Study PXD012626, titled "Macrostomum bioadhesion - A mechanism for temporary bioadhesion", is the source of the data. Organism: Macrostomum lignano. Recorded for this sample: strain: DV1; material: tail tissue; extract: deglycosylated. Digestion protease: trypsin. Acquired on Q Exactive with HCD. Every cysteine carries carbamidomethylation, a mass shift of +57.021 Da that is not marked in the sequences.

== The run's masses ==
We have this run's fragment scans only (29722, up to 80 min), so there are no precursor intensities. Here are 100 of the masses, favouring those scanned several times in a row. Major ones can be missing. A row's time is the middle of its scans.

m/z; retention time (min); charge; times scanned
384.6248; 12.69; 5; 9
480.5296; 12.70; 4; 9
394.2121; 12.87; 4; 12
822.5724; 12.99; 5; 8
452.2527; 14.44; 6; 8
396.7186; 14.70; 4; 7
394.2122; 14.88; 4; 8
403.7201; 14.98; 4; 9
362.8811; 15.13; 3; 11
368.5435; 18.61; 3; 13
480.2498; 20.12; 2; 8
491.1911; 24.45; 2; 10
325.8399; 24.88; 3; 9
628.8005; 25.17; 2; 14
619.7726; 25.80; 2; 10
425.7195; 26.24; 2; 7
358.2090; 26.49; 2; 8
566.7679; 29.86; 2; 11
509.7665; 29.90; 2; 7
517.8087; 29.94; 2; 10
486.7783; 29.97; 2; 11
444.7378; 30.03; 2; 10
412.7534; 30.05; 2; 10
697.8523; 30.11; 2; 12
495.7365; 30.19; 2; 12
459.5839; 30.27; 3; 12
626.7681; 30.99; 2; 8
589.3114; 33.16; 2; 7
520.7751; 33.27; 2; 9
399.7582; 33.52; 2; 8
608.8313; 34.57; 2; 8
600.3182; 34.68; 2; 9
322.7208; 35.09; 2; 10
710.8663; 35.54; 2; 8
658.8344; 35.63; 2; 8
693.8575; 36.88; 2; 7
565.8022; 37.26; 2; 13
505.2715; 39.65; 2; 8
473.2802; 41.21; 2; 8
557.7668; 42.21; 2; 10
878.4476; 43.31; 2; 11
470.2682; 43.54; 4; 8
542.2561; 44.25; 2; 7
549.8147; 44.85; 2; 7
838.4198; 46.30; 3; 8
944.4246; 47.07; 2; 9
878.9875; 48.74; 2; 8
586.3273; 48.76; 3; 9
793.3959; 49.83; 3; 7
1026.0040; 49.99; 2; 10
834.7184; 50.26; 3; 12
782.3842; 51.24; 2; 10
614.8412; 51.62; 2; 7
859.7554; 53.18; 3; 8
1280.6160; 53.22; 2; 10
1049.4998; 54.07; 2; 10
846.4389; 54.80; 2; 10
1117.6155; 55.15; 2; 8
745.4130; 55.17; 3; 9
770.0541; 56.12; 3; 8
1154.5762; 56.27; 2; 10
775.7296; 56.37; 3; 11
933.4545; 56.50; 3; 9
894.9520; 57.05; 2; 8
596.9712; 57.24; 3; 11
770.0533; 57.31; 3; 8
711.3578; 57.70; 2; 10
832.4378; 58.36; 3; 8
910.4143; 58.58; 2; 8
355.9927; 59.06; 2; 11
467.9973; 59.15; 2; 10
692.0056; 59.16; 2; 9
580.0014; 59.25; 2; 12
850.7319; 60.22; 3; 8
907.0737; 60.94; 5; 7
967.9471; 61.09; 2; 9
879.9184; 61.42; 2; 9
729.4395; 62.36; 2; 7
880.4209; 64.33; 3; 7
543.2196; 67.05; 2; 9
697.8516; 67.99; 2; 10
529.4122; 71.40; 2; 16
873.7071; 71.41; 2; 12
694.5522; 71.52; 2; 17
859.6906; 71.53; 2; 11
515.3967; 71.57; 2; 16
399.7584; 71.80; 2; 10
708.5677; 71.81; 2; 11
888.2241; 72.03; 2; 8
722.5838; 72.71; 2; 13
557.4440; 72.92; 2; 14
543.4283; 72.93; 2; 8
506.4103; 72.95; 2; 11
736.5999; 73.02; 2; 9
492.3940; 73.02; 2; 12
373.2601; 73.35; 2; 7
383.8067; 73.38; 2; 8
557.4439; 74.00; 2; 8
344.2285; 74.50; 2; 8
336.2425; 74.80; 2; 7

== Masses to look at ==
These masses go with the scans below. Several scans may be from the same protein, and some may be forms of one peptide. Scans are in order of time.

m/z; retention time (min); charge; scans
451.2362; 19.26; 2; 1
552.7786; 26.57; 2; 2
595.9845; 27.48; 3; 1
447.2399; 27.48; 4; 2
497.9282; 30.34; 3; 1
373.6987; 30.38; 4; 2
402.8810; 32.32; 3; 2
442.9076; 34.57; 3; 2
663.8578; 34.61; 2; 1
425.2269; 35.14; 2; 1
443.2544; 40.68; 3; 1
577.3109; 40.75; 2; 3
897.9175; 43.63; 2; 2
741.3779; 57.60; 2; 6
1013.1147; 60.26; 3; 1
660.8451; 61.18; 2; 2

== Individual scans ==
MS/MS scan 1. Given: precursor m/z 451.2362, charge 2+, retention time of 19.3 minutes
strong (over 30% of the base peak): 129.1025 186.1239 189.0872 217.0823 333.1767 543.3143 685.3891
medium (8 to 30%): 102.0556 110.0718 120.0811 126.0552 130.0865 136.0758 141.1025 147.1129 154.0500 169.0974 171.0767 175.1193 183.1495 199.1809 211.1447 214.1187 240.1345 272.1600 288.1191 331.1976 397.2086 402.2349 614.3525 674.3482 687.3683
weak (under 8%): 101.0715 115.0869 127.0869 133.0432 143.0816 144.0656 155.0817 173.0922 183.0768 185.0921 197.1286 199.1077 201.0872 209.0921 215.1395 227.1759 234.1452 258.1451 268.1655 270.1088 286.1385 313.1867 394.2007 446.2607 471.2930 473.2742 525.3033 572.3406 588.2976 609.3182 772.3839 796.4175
Ions assigned: 147.1129 = y1, 333.1767 = y3, 446.2607 = y4, 543.3143 = y5, 272.1600 = y5^2+, 614.3525 = y6, 685.3891 = y7, 217.0823 = b2, 288.1191 = b3, 129.1025 = y1-H2O, 130.0865 = y1-NH3, 258.1451 = y2-H2O, 525.3033 = y5-H2O, 796.4175 = y8-H2O, 270.1088 = b3-H2O, 189.0872 = a2, 115.0869 = internal AA-CO, 141.1025 = internal AP-CO, 143.0816 = internal AA, 169.0974 = internal AP, 173.0922 = internal EA-CO, 183.0768 = internal EA-H2O, 183.1495 = internal PI-CO, 201.0872 = internal EA, 211.1447 = internal PI, 240.1345 = internal AAP, 268.1655 = internal PIG, 397.2086 = internal PIGE, 102.0556 = imm E
Best hit: SEAAPIGEK
Assignment confidence: 99%
Protein: Ubiquitin carboxyl-terminal hydrolase (A0A1I8HFY2)

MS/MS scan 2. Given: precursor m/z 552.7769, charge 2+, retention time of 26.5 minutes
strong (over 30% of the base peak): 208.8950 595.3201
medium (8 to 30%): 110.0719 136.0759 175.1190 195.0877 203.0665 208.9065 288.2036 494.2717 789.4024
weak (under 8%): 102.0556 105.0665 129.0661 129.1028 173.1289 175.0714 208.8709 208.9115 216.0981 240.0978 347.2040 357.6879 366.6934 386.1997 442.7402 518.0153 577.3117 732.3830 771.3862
Ions assigned: 175.1190 = y1, 347.2040 = y3, 494.2717 = y4, 595.3201 = y5, 732.3830 = y6, 366.6934 = y6^2+, 789.4024 = y7, 203.0665 = b2, 577.3117 = y5-H2O, 357.6879 = y6-H2O^2+, 771.3862 = y7-H2O, 386.1997 = y7-H2O^2+, 442.7402 = y8-H2O^2+, 175.0714 = a2, 195.0877 = internal GH, 110.0719 = imm H
Best hit: DSLGHTFATR
Assignment confidence: 99%
Protein: S4 RNA-binding domain-containing protein (A0A1I8J519)

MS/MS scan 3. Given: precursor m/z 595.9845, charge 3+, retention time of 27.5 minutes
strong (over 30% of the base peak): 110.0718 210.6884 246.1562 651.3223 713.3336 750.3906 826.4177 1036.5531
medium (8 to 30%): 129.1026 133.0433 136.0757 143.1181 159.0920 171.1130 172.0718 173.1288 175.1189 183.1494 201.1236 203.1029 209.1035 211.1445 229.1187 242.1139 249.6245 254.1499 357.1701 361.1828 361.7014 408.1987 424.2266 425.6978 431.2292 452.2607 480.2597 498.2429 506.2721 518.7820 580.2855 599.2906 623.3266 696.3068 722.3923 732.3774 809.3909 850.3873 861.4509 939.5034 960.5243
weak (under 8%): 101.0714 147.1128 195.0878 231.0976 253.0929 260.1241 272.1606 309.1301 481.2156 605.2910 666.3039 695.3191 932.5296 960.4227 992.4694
Ions assigned: 175.1189 = y1, 246.1562 = y2, 361.1828 = y3, 498.2429 = y4, 249.6245 = y4^2+, 599.2906 = y5, 713.3336 = y6, 357.1701 = y6^2+, 826.4177 = y7, 939.5034 = y8, 1036.5531 = y9, 518.7820 = y9^2+, 171.1130 = b2, 272.1606 = b3, 480.2597 = b5, 651.3223 = b7, 750.3906 = b8, 424.2266 = b9^2+, 960.5243 = b10, 481.2156 = y4-NH3, 695.3191 = y6-H2O, 696.3068 = y6-NH3, 809.3909 = y7-NH3, 254.1499 = b3-H2O, 732.3774 = b8-H2O, 143.1181 = a2, 452.2607 = a5, 623.3266 = a7, 722.3923 = a8, 932.5296 = a10, 172.0718 = internal GN, 183.1494 = internal PL-CO, 195.0878 = internal HG, 209.1035 = internal AH, 211.1445 = internal PL, 253.0929 = internal HD, 309.1301 = internal HGN, 408.1987 = internal HGNV, 110.0718 = imm H
Best hit: VATAHGNVPLLNTHDAR
Assignment confidence: 99%
Protein: S4 RNA-binding domain-containing protein (A0A1I8J519)

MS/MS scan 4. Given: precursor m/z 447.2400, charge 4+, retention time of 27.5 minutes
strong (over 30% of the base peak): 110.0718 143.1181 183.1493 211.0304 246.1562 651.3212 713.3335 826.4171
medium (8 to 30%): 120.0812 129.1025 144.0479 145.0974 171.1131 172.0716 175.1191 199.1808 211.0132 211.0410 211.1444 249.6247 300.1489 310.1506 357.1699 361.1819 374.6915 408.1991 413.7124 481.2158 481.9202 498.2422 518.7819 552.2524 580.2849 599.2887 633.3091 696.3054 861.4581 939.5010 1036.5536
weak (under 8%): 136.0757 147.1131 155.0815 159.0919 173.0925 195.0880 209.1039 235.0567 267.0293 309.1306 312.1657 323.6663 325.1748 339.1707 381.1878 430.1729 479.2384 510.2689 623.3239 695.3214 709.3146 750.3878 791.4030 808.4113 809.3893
The same neutral mass as scan 3, at another charge and at about the same time. The peaks in common include scan 3's y4^2+, y5, y6, y6^2+, y7, y8, y9 and y9^2+.
Ions assigned: 175.1191 = y1, 246.1562 = y2, 361.1819 = y3, 498.2422 = y4, 249.6247 = y4^2+, 599.2887 = y5, 300.1489 = y5^2+, 713.3335 = y6, 357.1699 = y6^2+, 826.4171 = y7, 413.7124 = y7^2+, 939.5010 = y8, 1036.5536 = y9, 518.7819 = y9^2+, 481.9202 = y13^3+, 808.4113 = y15^2+, 171.1131 = b2, 651.3212 = b7, 750.3878 = b8, 481.2158 = y4-NH3, 695.3214 = y6-H2O, 696.3054 = y6-NH3, 809.3893 = y7-NH3, 510.2689 = y9-NH3^2+, 633.3091 = b7-H2O, 143.1181 = a2, 623.3239 = a7, 145.0974 = internal AT-CO, 155.0815 = internal AT-H2O, 172.0716 = internal GN, 173.0925 = internal AT, 183.1493 = internal PL-CO, 195.0880 = internal HG, 209.1039 = internal AH, 211.1444 = internal PL, 309.1306 = internal HGN, 310.1506 = internal TAH, 381.1878 = internal ATAH, 408.1991 = internal HGNV, 110.0718 = imm H
Best hit: VATAHGNVPLLNTHDAR
Assignment confidence: 99%
Protein: S4 RNA-binding domain-containing protein (A0A1I8J519)

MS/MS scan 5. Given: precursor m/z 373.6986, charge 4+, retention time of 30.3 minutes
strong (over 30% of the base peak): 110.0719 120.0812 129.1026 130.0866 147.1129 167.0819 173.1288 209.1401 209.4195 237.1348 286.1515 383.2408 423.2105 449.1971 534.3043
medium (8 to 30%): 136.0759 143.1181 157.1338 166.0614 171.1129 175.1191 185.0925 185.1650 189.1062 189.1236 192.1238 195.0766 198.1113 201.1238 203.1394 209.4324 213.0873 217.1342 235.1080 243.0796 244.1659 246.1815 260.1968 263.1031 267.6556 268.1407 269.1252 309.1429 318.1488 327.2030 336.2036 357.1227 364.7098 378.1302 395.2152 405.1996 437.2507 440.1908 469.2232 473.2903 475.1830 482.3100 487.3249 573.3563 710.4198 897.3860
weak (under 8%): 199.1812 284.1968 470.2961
Ions assigned: 147.1129 = y1, 246.1815 = y2, 383.2408 = y3, 192.1238 = y3^2+, 482.3100 = y4, 710.4198 = y6, 286.1515 = b2, 423.2105 = b3, 318.1488 = b5^2+, 897.3860 = b7, 449.1971 = b7^2+, 129.1026 = y1-H2O, 130.0866 = y1-NH3, 268.1407 = b2-H2O, 269.1252 = b2-NH3, 405.1996 = b3-H2O, 309.1429 = b5-H2O^2+, 440.1908 = b7-H2O^2+, 395.2152 = a3, 185.0925 = internal PD-CO, 209.1401 = internal VH-CO, 213.0873 = internal PD, 235.1080 = internal DF-CO, 237.1348 = internal VH, 263.1031 = internal DF, 336.2036 = internal VHV, 378.1302 = internal DFD, 475.1830 = internal PDFD, 110.0719 = imm H, 120.0812 = imm F
Best hit: ERHPDFDIVHVK
Assignment confidence: 99%
Protein: S4 RNA-binding domain-containing protein (A0A1I8J519)

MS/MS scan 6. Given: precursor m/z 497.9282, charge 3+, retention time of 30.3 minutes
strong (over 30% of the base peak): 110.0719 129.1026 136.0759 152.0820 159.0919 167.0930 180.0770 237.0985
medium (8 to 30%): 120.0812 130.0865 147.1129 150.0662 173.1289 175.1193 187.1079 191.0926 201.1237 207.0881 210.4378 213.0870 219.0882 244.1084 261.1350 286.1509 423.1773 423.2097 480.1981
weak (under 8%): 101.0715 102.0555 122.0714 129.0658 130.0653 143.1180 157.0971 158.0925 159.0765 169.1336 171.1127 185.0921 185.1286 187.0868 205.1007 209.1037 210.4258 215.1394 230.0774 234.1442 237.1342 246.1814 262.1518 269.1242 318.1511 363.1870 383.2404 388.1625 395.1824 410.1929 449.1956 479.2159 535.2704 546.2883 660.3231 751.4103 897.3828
The same neutral mass as scan 5, at another charge and at about the same time. Recurring here: that scan's b2, b3, b5^2+, b7, b7^2+, y1, y2 and y3.
Ions assigned: 147.1129 = y1, 246.1814 = y2, 383.2404 = y3, 286.1509 = b2, 423.2097 = b3, 318.1511 = b5^2+, 897.3828 = b7, 449.1956 = b7^2+, 129.1026 = y1-H2O, 130.0865 = y1-NH3, 269.1242 = b2-NH3, 102.0555 = a1, 110.0719 = imm H, 120.0812 = imm F
Best hit: ERHPDFDIVHVK
Assignment confidence: 99%
Protein: S4 RNA-binding domain-containing protein (A0A1I8J519)

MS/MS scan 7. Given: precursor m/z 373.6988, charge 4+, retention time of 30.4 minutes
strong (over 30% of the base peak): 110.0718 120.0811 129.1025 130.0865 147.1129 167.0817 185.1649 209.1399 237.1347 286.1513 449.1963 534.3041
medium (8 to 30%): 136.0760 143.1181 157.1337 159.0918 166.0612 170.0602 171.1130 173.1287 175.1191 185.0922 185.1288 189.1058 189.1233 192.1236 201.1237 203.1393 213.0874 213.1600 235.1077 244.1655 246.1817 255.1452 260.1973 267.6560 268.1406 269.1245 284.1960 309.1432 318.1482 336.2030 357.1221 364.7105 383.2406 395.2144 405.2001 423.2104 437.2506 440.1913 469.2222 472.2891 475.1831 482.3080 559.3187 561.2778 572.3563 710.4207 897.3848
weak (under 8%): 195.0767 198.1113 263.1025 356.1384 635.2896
The same precursor as scan 5 and at about the same time. Shared peaks include scan 5's b7, b7^2+, y1, y2, y3, y3^2+, y4 and y6.
Ions assigned: 147.1129 = y1, 246.1817 = y2, 383.2406 = y3, 192.1236 = y3^2+, 482.3080 = y4, 710.4207 = y6, 286.1513 = b2, 423.2104 = b3, 635.2896 = b5, 318.1482 = b5^2+, 897.3848 = b7, 449.1963 = b7^2+, 129.1025 = y1-H2O, 130.0865 = y1-NH3, 268.1406 = b2-H2O, 269.1245 = b2-NH3, 405.2001 = b3-H2O, 309.1432 = b5-H2O^2+, 440.1913 = b7-H2O^2+, 395.2144 = a3, 336.2030 = internal VHV, 475.1831 = internal PDFD, 110.0718 = imm H, 120.0811 = imm F
Best hit: ERHPDFDIVHVK
Assignment confidence: 99%
Protein: S4 RNA-binding domain-containing protein (A0A1I8J519)

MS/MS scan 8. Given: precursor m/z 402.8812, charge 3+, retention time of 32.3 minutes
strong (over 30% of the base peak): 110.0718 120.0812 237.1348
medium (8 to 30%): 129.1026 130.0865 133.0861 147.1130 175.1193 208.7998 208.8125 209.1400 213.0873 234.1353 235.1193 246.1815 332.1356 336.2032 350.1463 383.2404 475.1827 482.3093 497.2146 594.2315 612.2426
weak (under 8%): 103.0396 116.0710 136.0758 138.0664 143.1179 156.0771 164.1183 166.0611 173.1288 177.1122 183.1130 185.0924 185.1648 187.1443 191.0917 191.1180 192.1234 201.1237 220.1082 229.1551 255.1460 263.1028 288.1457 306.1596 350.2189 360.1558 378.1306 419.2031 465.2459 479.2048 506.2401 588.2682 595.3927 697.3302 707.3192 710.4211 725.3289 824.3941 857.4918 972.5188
Relative to scan 6, the neutral mass is about 285.14 Da lighter. The peaks in common include scan 6's y1, y2 and y3. Moved by the same mass: that scan's b7 to 612.2426 (b5 here).
Ions assigned: 147.1130 = y1, 246.1815 = y2, 383.2404 = y3, 192.1234 = y3^2+, 482.3093 = y4, 595.3927 = y5, 710.4211 = y6, 857.4918 = y7, 972.5188 = y8, 235.1193 = b2, 350.1463 = b3, 497.2146 = b4, 612.2426 = b5, 725.3289 = b6, 824.3941 = b7, 129.1026 = y1-H2O, 130.0865 = y1-NH3, 229.1551 = y2-NH3, 332.1356 = b3-H2O, 479.2048 = b4-H2O, 594.2315 = b5-H2O, 707.3192 = b6-H2O, 697.3302 = a6, 185.0924 = internal PD-CO, 209.1400 = internal VH-CO, 213.0873 = internal PD, 237.1348 = internal VH, 263.1028 = internal DF, 336.2032 = internal VHV, 350.2189 = internal IVH, 360.1558 = internal PDF, 378.1306 = internal DFD, 465.2459 = internal DIVH, 475.1827 = internal PDFD, 588.2682 = internal PDFDI, 110.0718 = imm H, 120.0812 = imm F
Best hit: HPDFDIVHVK
Assignment confidence: 99%
Protein: S4 RNA-binding domain-containing protein (A0A1I8J519)

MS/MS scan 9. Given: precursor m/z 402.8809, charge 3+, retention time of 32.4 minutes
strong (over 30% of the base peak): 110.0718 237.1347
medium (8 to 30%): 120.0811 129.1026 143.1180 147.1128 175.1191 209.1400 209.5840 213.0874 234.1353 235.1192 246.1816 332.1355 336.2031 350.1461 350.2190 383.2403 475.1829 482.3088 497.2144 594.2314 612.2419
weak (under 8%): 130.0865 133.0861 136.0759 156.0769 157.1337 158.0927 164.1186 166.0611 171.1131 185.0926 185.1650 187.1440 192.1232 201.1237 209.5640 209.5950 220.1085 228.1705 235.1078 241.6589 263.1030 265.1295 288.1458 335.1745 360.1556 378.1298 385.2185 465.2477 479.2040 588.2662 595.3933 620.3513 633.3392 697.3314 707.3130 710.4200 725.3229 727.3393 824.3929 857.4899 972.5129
The same precursor as scan 8 and at about the same time. The peaks in common include scan 8's y2, y3, y3^2+, y4, y5, y6, y7 and y8.
Ions assigned: 147.1128 = y1, 246.1816 = y2, 383.2403 = y3, 192.1232 = y3^2+, 482.3088 = y4, 241.6589 = y4^2+, 595.3933 = y5, 710.4200 = y6, 857.4899 = y7, 972.5129 = y8, 235.1192 = b2, 350.1461 = b3, 497.2144 = b4, 612.2419 = b5, 725.3229 = b6, 824.3929 = b7, 129.1026 = y1-H2O, 130.0865 = y1-NH3, 228.1705 = y2-H2O, 332.1355 = b3-H2O, 479.2040 = b4-H2O, 594.2314 = b5-H2O, 707.3130 = b6-H2O, 697.3314 = a6, 185.0926 = internal PD-CO, 209.1400 = internal VH-CO, 213.0874 = internal PD, 235.1078 = internal DF-CO, 237.1347 = internal VH, 263.1030 = internal DF, 336.2031 = internal VHV, 350.2190 = internal IVH, 360.1556 = internal PDF, 378.1298 = internal DFD, 465.2477 = internal DIVH, 475.1829 = internal PDFD, 588.2662 = internal PDFDI, 110.0718 = imm H, 120.0811 = imm F
Best hit: HPDFDIVHVK
Assignment confidence: 99%
Protein: S4 RNA-binding domain-containing protein (A0A1I8J519)

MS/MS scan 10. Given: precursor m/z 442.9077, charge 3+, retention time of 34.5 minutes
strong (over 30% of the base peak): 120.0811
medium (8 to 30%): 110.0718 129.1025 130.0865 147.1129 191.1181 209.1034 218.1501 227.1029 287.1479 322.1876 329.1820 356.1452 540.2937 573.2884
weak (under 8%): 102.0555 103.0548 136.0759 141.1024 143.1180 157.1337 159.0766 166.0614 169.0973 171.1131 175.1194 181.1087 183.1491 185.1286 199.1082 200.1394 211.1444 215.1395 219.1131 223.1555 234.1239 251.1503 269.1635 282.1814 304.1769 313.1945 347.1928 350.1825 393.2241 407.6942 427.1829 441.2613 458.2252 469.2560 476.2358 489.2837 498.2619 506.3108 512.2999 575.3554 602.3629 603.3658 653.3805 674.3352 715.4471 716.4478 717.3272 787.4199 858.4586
Ions assigned: 147.1129 = y1, 218.1501 = y2, 347.1928 = y3, 476.2358 = y4, 573.2884 = y5, 287.1479 = y5^2+, 674.3352 = y6, 787.4199 = y7, 858.4586 = y8, 498.2619 = y9^2+, 219.1131 = b2, 469.2560 = b4, 540.2937 = b5, 653.3805 = b6, 129.1025 = y1-H2O, 130.0865 = y1-NH3, 200.1394 = y2-H2O, 329.1820 = y3-H2O, 458.2252 = y4-H2O, 191.1181 = a2, 441.2613 = a4, 512.2999 = a5, 157.1337 = internal AL-CO, 171.1131 = internal TP-CO, 181.1087 = internal HA-CO, 185.1286 = internal AL, 199.1082 = internal TP, 209.1034 = internal HA, 215.1395 = internal IT, 223.1555 = internal LH-CO, 227.1029 = internal PE, 251.1503 = internal LH, 322.1876 = internal ALH, 356.1452 = internal PEE, 393.2241 = internal ALHA, 427.1829 = internal PEEA, 102.0555 = imm E, 110.0718 = imm H, 120.0811 = imm F
Best hit: FALHAITPEEAK
Assignment confidence: 99%
Protein: S4 RNA-binding domain-containing protein (A0A1I8J519)

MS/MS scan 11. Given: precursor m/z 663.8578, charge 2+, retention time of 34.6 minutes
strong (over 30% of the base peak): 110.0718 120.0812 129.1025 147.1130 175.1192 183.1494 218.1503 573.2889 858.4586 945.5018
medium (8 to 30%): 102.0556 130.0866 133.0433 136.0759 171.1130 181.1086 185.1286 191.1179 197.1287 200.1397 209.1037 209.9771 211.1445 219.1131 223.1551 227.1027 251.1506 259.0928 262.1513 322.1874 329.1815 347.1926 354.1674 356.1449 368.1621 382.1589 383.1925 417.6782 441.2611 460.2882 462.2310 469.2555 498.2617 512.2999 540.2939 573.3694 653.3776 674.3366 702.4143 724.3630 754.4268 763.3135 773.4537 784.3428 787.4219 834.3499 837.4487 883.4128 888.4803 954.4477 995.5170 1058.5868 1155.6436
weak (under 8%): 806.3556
The same neutral mass as scan 10, at another charge and at about the same time. Recurring here: that scan's y1, y2, y3, y5, y6, y7, y8 and y9^2+.
Ions assigned: 147.1130 = y1, 218.1503 = y2, 347.1926 = y3, 573.2889 = y5, 674.3366 = y6, 787.4219 = y7, 858.4586 = y8, 995.5170 = y9, 498.2617 = y9^2+, 219.1131 = b2, 469.2555 = b4, 540.2939 = b5, 653.3776 = b6, 754.4268 = b7, 129.1025 = y1-H2O, 130.0866 = y1-NH3, 200.1397 = y2-H2O, 329.1815 = y3-H2O, 191.1179 = a2, 441.2611 = a4, 512.2999 = a5, 181.1086 = internal HA-CO, 185.1286 = internal AL, 209.1037 = internal HA, 223.1551 = internal LH-CO, 227.1027 = internal PE, 251.1506 = internal LH, 259.0928 = internal EE, 322.1874 = internal ALH, 356.1449 = internal PEE, 102.0556 = imm E, 110.0718 = imm H, 120.0812 = imm F
Best hit: FALHAITPEEAK
Assignment confidence: 99%
Protein: S4 RNA-binding domain-containing protein (A0A1I8J519)

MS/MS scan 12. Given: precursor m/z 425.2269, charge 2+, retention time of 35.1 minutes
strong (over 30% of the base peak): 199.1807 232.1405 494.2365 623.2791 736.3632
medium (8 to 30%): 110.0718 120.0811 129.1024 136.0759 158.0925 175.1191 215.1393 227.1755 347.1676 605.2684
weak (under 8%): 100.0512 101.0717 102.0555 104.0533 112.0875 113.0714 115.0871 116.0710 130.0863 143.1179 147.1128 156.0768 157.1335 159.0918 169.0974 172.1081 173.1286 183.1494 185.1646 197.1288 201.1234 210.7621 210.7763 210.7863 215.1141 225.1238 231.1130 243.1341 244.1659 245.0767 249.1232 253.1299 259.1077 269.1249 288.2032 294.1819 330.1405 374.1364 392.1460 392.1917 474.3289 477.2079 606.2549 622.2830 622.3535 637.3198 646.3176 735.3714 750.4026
Ions assigned: 175.1191 = y1, 232.1405 = y2, 347.1676 = y3, 494.2365 = y4, 623.2791 = y5, 736.3632 = y6, 227.1755 = b2, 158.0925 = y1-NH3, 215.1141 = y2-NH3, 330.1405 = y3-NH3, 477.2079 = y4-NH3, 605.2684 = y5-H2O, 606.2549 = y5-NH3, 199.1807 = a2, 215.1393 = internal LE-CO, 225.1238 = internal LE-H2O, 243.1341 = internal LE, 374.1364 = internal EFD-H2O, 392.1460 = internal EFD, 102.0555 = imm E, 112.0875 = imm R-NH3, 120.0811 = imm F
Best hit: ILEFDGR
Assignment confidence: 99%
Protein: Ubiquitin carboxyl-terminal hydrolase (A0A1I8HFY2)

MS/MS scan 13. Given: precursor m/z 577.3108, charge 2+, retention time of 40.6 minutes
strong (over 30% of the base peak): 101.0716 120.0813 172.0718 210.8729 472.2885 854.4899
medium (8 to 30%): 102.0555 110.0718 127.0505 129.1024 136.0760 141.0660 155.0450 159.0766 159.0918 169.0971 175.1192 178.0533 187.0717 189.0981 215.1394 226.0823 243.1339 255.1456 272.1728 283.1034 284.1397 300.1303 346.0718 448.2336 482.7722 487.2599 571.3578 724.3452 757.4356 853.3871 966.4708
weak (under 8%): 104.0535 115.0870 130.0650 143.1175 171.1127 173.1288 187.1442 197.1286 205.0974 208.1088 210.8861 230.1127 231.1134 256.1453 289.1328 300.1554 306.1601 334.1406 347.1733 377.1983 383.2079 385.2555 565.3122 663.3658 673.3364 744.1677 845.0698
Ions assigned: 175.1192 = y1, 272.1728 = y2, 385.2555 = y3, 472.2885 = y4, 571.3578 = y5, 757.4356 = y6, 854.4899 = y7, 172.0718 = b2, 300.1303 = b3, 255.1456 = y2-NH3, 482.7722 = y8-H2O^2+, 155.0450 = b2-NH3, 283.1034 = b3-NH3, 383.2079 = internal PWV, 101.0716 = imm Q, 159.0918 = imm W
Best hit: GNQPWVSLPR
Assignment confidence: 99%
Protein: S4 RNA-binding domain-containing protein (A0A1I8J519)

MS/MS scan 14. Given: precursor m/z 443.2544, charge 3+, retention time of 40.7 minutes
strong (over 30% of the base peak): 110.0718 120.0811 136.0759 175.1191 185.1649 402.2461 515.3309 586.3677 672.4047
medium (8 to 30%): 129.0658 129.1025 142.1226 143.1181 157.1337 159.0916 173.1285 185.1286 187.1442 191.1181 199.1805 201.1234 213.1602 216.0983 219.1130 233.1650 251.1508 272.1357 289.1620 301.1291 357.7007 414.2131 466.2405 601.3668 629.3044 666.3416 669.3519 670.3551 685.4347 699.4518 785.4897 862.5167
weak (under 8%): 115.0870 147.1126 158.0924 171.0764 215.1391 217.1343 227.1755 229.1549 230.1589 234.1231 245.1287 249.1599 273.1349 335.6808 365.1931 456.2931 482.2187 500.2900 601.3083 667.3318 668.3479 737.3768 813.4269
Ions assigned: 175.1191 = y1, 289.1620 = y2, 402.2461 = y3, 515.3309 = y4, 586.3677 = y5, 699.4518 = y6, 862.5167 = y7, 500.2900 = y8^2+, 216.0983 = b2, 466.2405 = b4, 629.3044 = b5, 813.4269 = b7, 158.0924 = y1-NH3, 272.1357 = y2-NH3, 601.3083 = a5, 365.1931 = internal NLH, 414.2131 = internal LHY, 110.0718 = imm H, 136.0759 = imm Y
Best hit: TNLHYIALLNR
Assignment confidence: 99%
Protein: Ubiquitin carboxyl-terminal hydrolase (A0A1I8HFY2)

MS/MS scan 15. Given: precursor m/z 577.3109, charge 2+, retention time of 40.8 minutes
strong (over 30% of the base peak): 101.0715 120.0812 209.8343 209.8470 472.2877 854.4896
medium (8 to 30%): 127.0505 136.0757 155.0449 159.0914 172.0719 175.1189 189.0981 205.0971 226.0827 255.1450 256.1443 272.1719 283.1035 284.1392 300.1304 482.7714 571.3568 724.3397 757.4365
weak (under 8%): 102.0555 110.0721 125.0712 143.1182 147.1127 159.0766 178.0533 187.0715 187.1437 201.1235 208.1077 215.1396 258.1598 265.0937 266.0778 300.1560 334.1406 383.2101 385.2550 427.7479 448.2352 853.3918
The same precursor as scan 13 and at about the same time. The peaks in common include scan 13's b3, y1, y2, y3, y4, y5, y6 and y7.
Ions assigned: 175.1189 = y1, 272.1719 = y2, 385.2550 = y3, 472.2877 = y4, 571.3568 = y5, 757.4365 = y6, 854.4896 = y7, 427.7479 = y7^2+, 172.0719 = b2, 300.1304 = b3, 255.1450 = y2-NH3, 482.7714 = y8-H2O^2+, 155.0449 = b2-NH3, 283.1035 = b3-NH3, 201.1235 = internal SL, 256.1443 = internal PW-CO, 284.1392 = internal PW, 383.2101 = internal PWV, 101.0715 = imm Q, 159.0914 = imm W
Best hit: GNQPWVSLPR
Assignment confidence: 99%
Protein: S4 RNA-binding domain-containing protein (A0A1I8J519)

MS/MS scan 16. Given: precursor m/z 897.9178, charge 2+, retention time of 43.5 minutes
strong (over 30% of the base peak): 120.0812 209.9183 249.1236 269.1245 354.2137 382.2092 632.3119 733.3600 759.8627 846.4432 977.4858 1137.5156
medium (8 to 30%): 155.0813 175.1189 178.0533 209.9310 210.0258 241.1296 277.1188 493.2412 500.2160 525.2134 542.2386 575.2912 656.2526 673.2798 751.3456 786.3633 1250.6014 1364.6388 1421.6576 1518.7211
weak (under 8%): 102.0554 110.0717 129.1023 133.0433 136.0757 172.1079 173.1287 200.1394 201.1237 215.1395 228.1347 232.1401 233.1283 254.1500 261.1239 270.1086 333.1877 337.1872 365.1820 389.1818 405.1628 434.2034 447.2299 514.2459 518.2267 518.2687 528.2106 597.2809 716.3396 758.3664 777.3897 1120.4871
Ions assigned: 175.1189 = y1, 232.1401 = y2, 333.1877 = y3, 447.2299 = y4, 518.2687 = y5, 575.2912 = y6, 632.3119 = y7, 733.3600 = y8, 846.4432 = y9, 977.4858 = y10, 1137.5156 = y11, 1250.6014 = y12, 1364.6388 = y13, 1421.6576 = y14, 1518.7211 = y15, 759.8627 = y15^2+, 277.1188 = b2, 716.3396 = y8-NH3, 1120.4871 = y11-NH3, 751.3456 = y15-NH3^2+, 528.2106 = b5-NH3, 249.1236 = a2, 155.0813 = internal PG, 200.1394 = internal NL-CO, 215.1395 = internal IT, 228.1347 = internal NL, 269.1245 = internal PGN, 382.2092 = internal PGNL, 405.1628 = internal LCM, 542.2386 = internal PGNLC, 673.2798 = internal PGNLCM, 102.0554 = imm E, 120.0812 = imm F, 133.0433 = imm C(cam)
Best hit: FEPGNLCMITGGANTGR
Assignment confidence: 99%
Protein: S4 RNA-binding domain-containing protein (A0A1I8J519)

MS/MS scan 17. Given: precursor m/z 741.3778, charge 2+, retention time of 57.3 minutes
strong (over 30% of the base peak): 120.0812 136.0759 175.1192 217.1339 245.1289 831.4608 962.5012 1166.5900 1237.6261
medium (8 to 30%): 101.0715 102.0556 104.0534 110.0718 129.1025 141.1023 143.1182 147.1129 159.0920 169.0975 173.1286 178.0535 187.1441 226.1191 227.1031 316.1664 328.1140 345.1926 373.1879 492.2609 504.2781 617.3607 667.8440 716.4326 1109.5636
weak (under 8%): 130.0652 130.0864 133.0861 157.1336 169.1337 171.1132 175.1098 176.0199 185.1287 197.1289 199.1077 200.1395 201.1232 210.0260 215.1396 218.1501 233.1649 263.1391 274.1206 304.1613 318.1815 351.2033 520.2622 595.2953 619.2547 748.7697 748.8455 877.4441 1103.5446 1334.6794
Ions assigned: 175.1192 = y1, 304.1613 = y2, 504.2781 = y4, 617.3607 = y5, 716.4326 = y6, 831.4608 = y7, 962.5012 = y8, 1109.5636 = y9, 1166.5900 = y10, 1237.6261 = y11, 1334.6794 = y12, 667.8440 = y12^2+, 245.1289 = b2, 316.1664 = b3, 373.1879 = b4, 217.1339 = a2, 345.1926 = a4, 141.1023 = internal PA-CO, 169.0975 = internal PA, 173.1286 = internal IS-CO, 201.1232 = internal IS, 226.1191 = internal PAG, 619.2547 = internal PAGFMD, 102.0556 = imm E, 104.0534 = imm M, 120.0812 = imm F
Best hit: FPAGFMDVISIER
Assignment confidence: 99%
Protein: S4 RNA-binding domain-containing protein (A0A1I8J519)

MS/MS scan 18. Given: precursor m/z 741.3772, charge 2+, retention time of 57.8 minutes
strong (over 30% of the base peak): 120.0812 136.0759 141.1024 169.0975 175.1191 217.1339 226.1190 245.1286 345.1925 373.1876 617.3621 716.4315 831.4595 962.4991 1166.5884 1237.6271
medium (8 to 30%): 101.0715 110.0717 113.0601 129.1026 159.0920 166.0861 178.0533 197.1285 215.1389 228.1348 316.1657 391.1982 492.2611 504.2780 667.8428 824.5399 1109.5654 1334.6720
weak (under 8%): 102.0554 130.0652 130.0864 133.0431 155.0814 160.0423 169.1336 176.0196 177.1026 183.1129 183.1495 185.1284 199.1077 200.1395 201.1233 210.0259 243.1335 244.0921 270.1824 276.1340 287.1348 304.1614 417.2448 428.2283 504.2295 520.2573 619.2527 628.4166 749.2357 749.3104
Same precursor as scan 17. Recurring here: that scan's y6, y7, y8, y9, y10, y11, y12 and y12^2+.
Ions assigned: 175.1191 = y1, 304.1614 = y2, 417.2448 = y3, 504.2780 = y4, 617.3621 = y5, 716.4315 = y6, 831.4595 = y7, 962.4991 = y8, 1109.5654 = y9, 1166.5884 = y10, 1237.6271 = y11, 1334.6720 = y12, 667.8428 = y12^2+, 245.1286 = b2, 316.1657 = b3, 373.1876 = b4, 520.2573 = b5, 287.1348 = y2-NH3, 217.1339 = a2, 345.1925 = a4, 492.2611 = a5, 141.1024 = internal PA-CO, 169.0975 = internal PA, 183.1129 = internal IS-H2O, 201.1233 = internal IS, 215.1389 = internal IE-CO, 226.1190 = internal PAG, 243.1335 = internal IE, 276.1340 = internal AGF, 504.2295 = internal PAGFM, 619.2527 = internal PAGFMD, 102.0554 = imm E, 120.0812 = imm F
Best hit: FPAGFMDVISIER
Assignment confidence: 99%
Protein: S4 RNA-binding domain-containing protein (A0A1I8J519)

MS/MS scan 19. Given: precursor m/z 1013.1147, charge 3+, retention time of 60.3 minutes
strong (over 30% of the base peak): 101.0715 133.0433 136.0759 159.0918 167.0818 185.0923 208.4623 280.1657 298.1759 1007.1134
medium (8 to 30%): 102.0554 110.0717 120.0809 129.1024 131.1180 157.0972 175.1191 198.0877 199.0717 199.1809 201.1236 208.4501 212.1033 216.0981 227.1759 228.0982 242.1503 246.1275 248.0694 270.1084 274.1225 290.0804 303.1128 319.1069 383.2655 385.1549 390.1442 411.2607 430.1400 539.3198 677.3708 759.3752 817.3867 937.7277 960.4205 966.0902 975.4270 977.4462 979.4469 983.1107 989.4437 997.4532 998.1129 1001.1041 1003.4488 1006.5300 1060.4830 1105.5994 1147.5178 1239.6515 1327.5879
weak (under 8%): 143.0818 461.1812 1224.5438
Ions assigned: -
Best hit: none found

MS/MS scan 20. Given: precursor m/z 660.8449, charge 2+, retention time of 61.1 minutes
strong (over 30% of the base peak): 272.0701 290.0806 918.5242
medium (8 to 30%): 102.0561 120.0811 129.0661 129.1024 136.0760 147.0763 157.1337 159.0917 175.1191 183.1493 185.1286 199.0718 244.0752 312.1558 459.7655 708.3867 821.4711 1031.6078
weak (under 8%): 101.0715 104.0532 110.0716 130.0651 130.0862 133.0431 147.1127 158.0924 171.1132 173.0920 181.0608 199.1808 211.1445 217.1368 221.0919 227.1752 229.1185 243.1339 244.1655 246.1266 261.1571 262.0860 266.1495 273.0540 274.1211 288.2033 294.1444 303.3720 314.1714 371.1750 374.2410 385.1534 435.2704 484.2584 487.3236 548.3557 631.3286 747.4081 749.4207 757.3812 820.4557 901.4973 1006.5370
Ions assigned: 175.1191 = y1, 288.2033 = y2, 435.2704 = y3, 548.3557 = y4, 708.3867 = y5, 821.4711 = y6, 918.5242 = y7, 459.7655 = y7^2+, 1031.6078 = y8, 290.0806 = b2, 158.0924 = y1-NH3, 901.4973 = y7-NH3, 272.0701 = b2-H2O, 385.1534 = b3-H2O, 102.0561 = a1, 262.0860 = a2, 183.1493 = internal LP-CO, 211.1445 = internal LP, 246.1266 = internal CL-CO, 274.1211 = internal CL, 371.1750 = internal CLP, 374.2410 = internal LFL, 484.2584 = internal CLPL, 631.3286 = internal PLCLF, 120.0811 = imm F, 133.0431 = imm C(cam)
Best hit: ECLPLCLFLR
Assignment confidence: 99%
Protein: S4 RNA-binding domain-containing protein (A0A1I8J519)

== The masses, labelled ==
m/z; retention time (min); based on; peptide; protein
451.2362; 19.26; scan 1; SEAAPIGEK; Ubiquitin carboxyl-terminal hydrolase (A0A1I8HFY2)
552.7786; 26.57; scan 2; DSLGHTFATR; S4 RNA-binding domain-containing protein (A0A1I8J519)
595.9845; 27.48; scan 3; VATAHGNVPLLNTHDAR; S4 RNA-binding domain-containing protein (A0A1I8J519)
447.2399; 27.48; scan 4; VATAHGNVPLLNTHDAR; S4 RNA-binding domain-containing protein (A0A1I8J519)
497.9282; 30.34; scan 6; ERHPDFDIVHVK; S4 RNA-binding domain-containing protein (A0A1I8J519)
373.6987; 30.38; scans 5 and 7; ERHPDFDIVHVK; S4 RNA-binding domain-containing protein (A0A1I8J519)
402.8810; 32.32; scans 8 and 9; HPDFDIVHVK; S4 RNA-binding domain-containing protein (A0A1I8J519)
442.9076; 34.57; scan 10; FALHAITPEEAK; S4 RNA-binding domain-containing protein (A0A1I8J519)
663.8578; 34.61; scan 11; FALHAITPEEAK; S4 RNA-binding domain-containing protein (A0A1I8J519)
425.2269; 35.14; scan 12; ILEFDGR; Ubiquitin carboxyl-terminal hydrolase (A0A1I8HFY2)
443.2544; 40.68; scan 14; TNLHYIALLNR; Ubiquitin carboxyl-terminal hydrolase (A0A1I8HFY2)
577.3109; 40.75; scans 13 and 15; GNQPWVSLPR; S4 RNA-binding domain-containing protein (A0A1I8J519)
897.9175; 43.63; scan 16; FEPGNLCMITGGANTGR; S4 RNA-binding domain-containing protein (A0A1I8J519)
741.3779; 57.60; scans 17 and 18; FPAGFMDVISIER; S4 RNA-binding domain-containing protein (A0A1I8J519)
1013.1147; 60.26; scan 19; unlabelled; -
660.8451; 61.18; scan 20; ECLPLCLFLR; S4 RNA-binding domain-containing protein (A0A1I8J519)

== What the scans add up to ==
- Scans 1, 12 and 14: 3 peptides of Ubiquitin carboxyl-terminal hydrolase (A0A1I8HFY2). These scans cover residues 87-95, 218-228 and 232-238 of its 286 residues.
- Scans 2, 3, 4, 5, 6, 7, 8, 9, 10, 11, 13, 15, 16, 17, 18 and 20: 9 peptides of S4 RNA-binding domain-containing protein (A0A1I8J519). These scans cover residues 346-355, 388-400, 415-426, 435-451, 481-497, 505-526 and 536-545 of its 794 residues.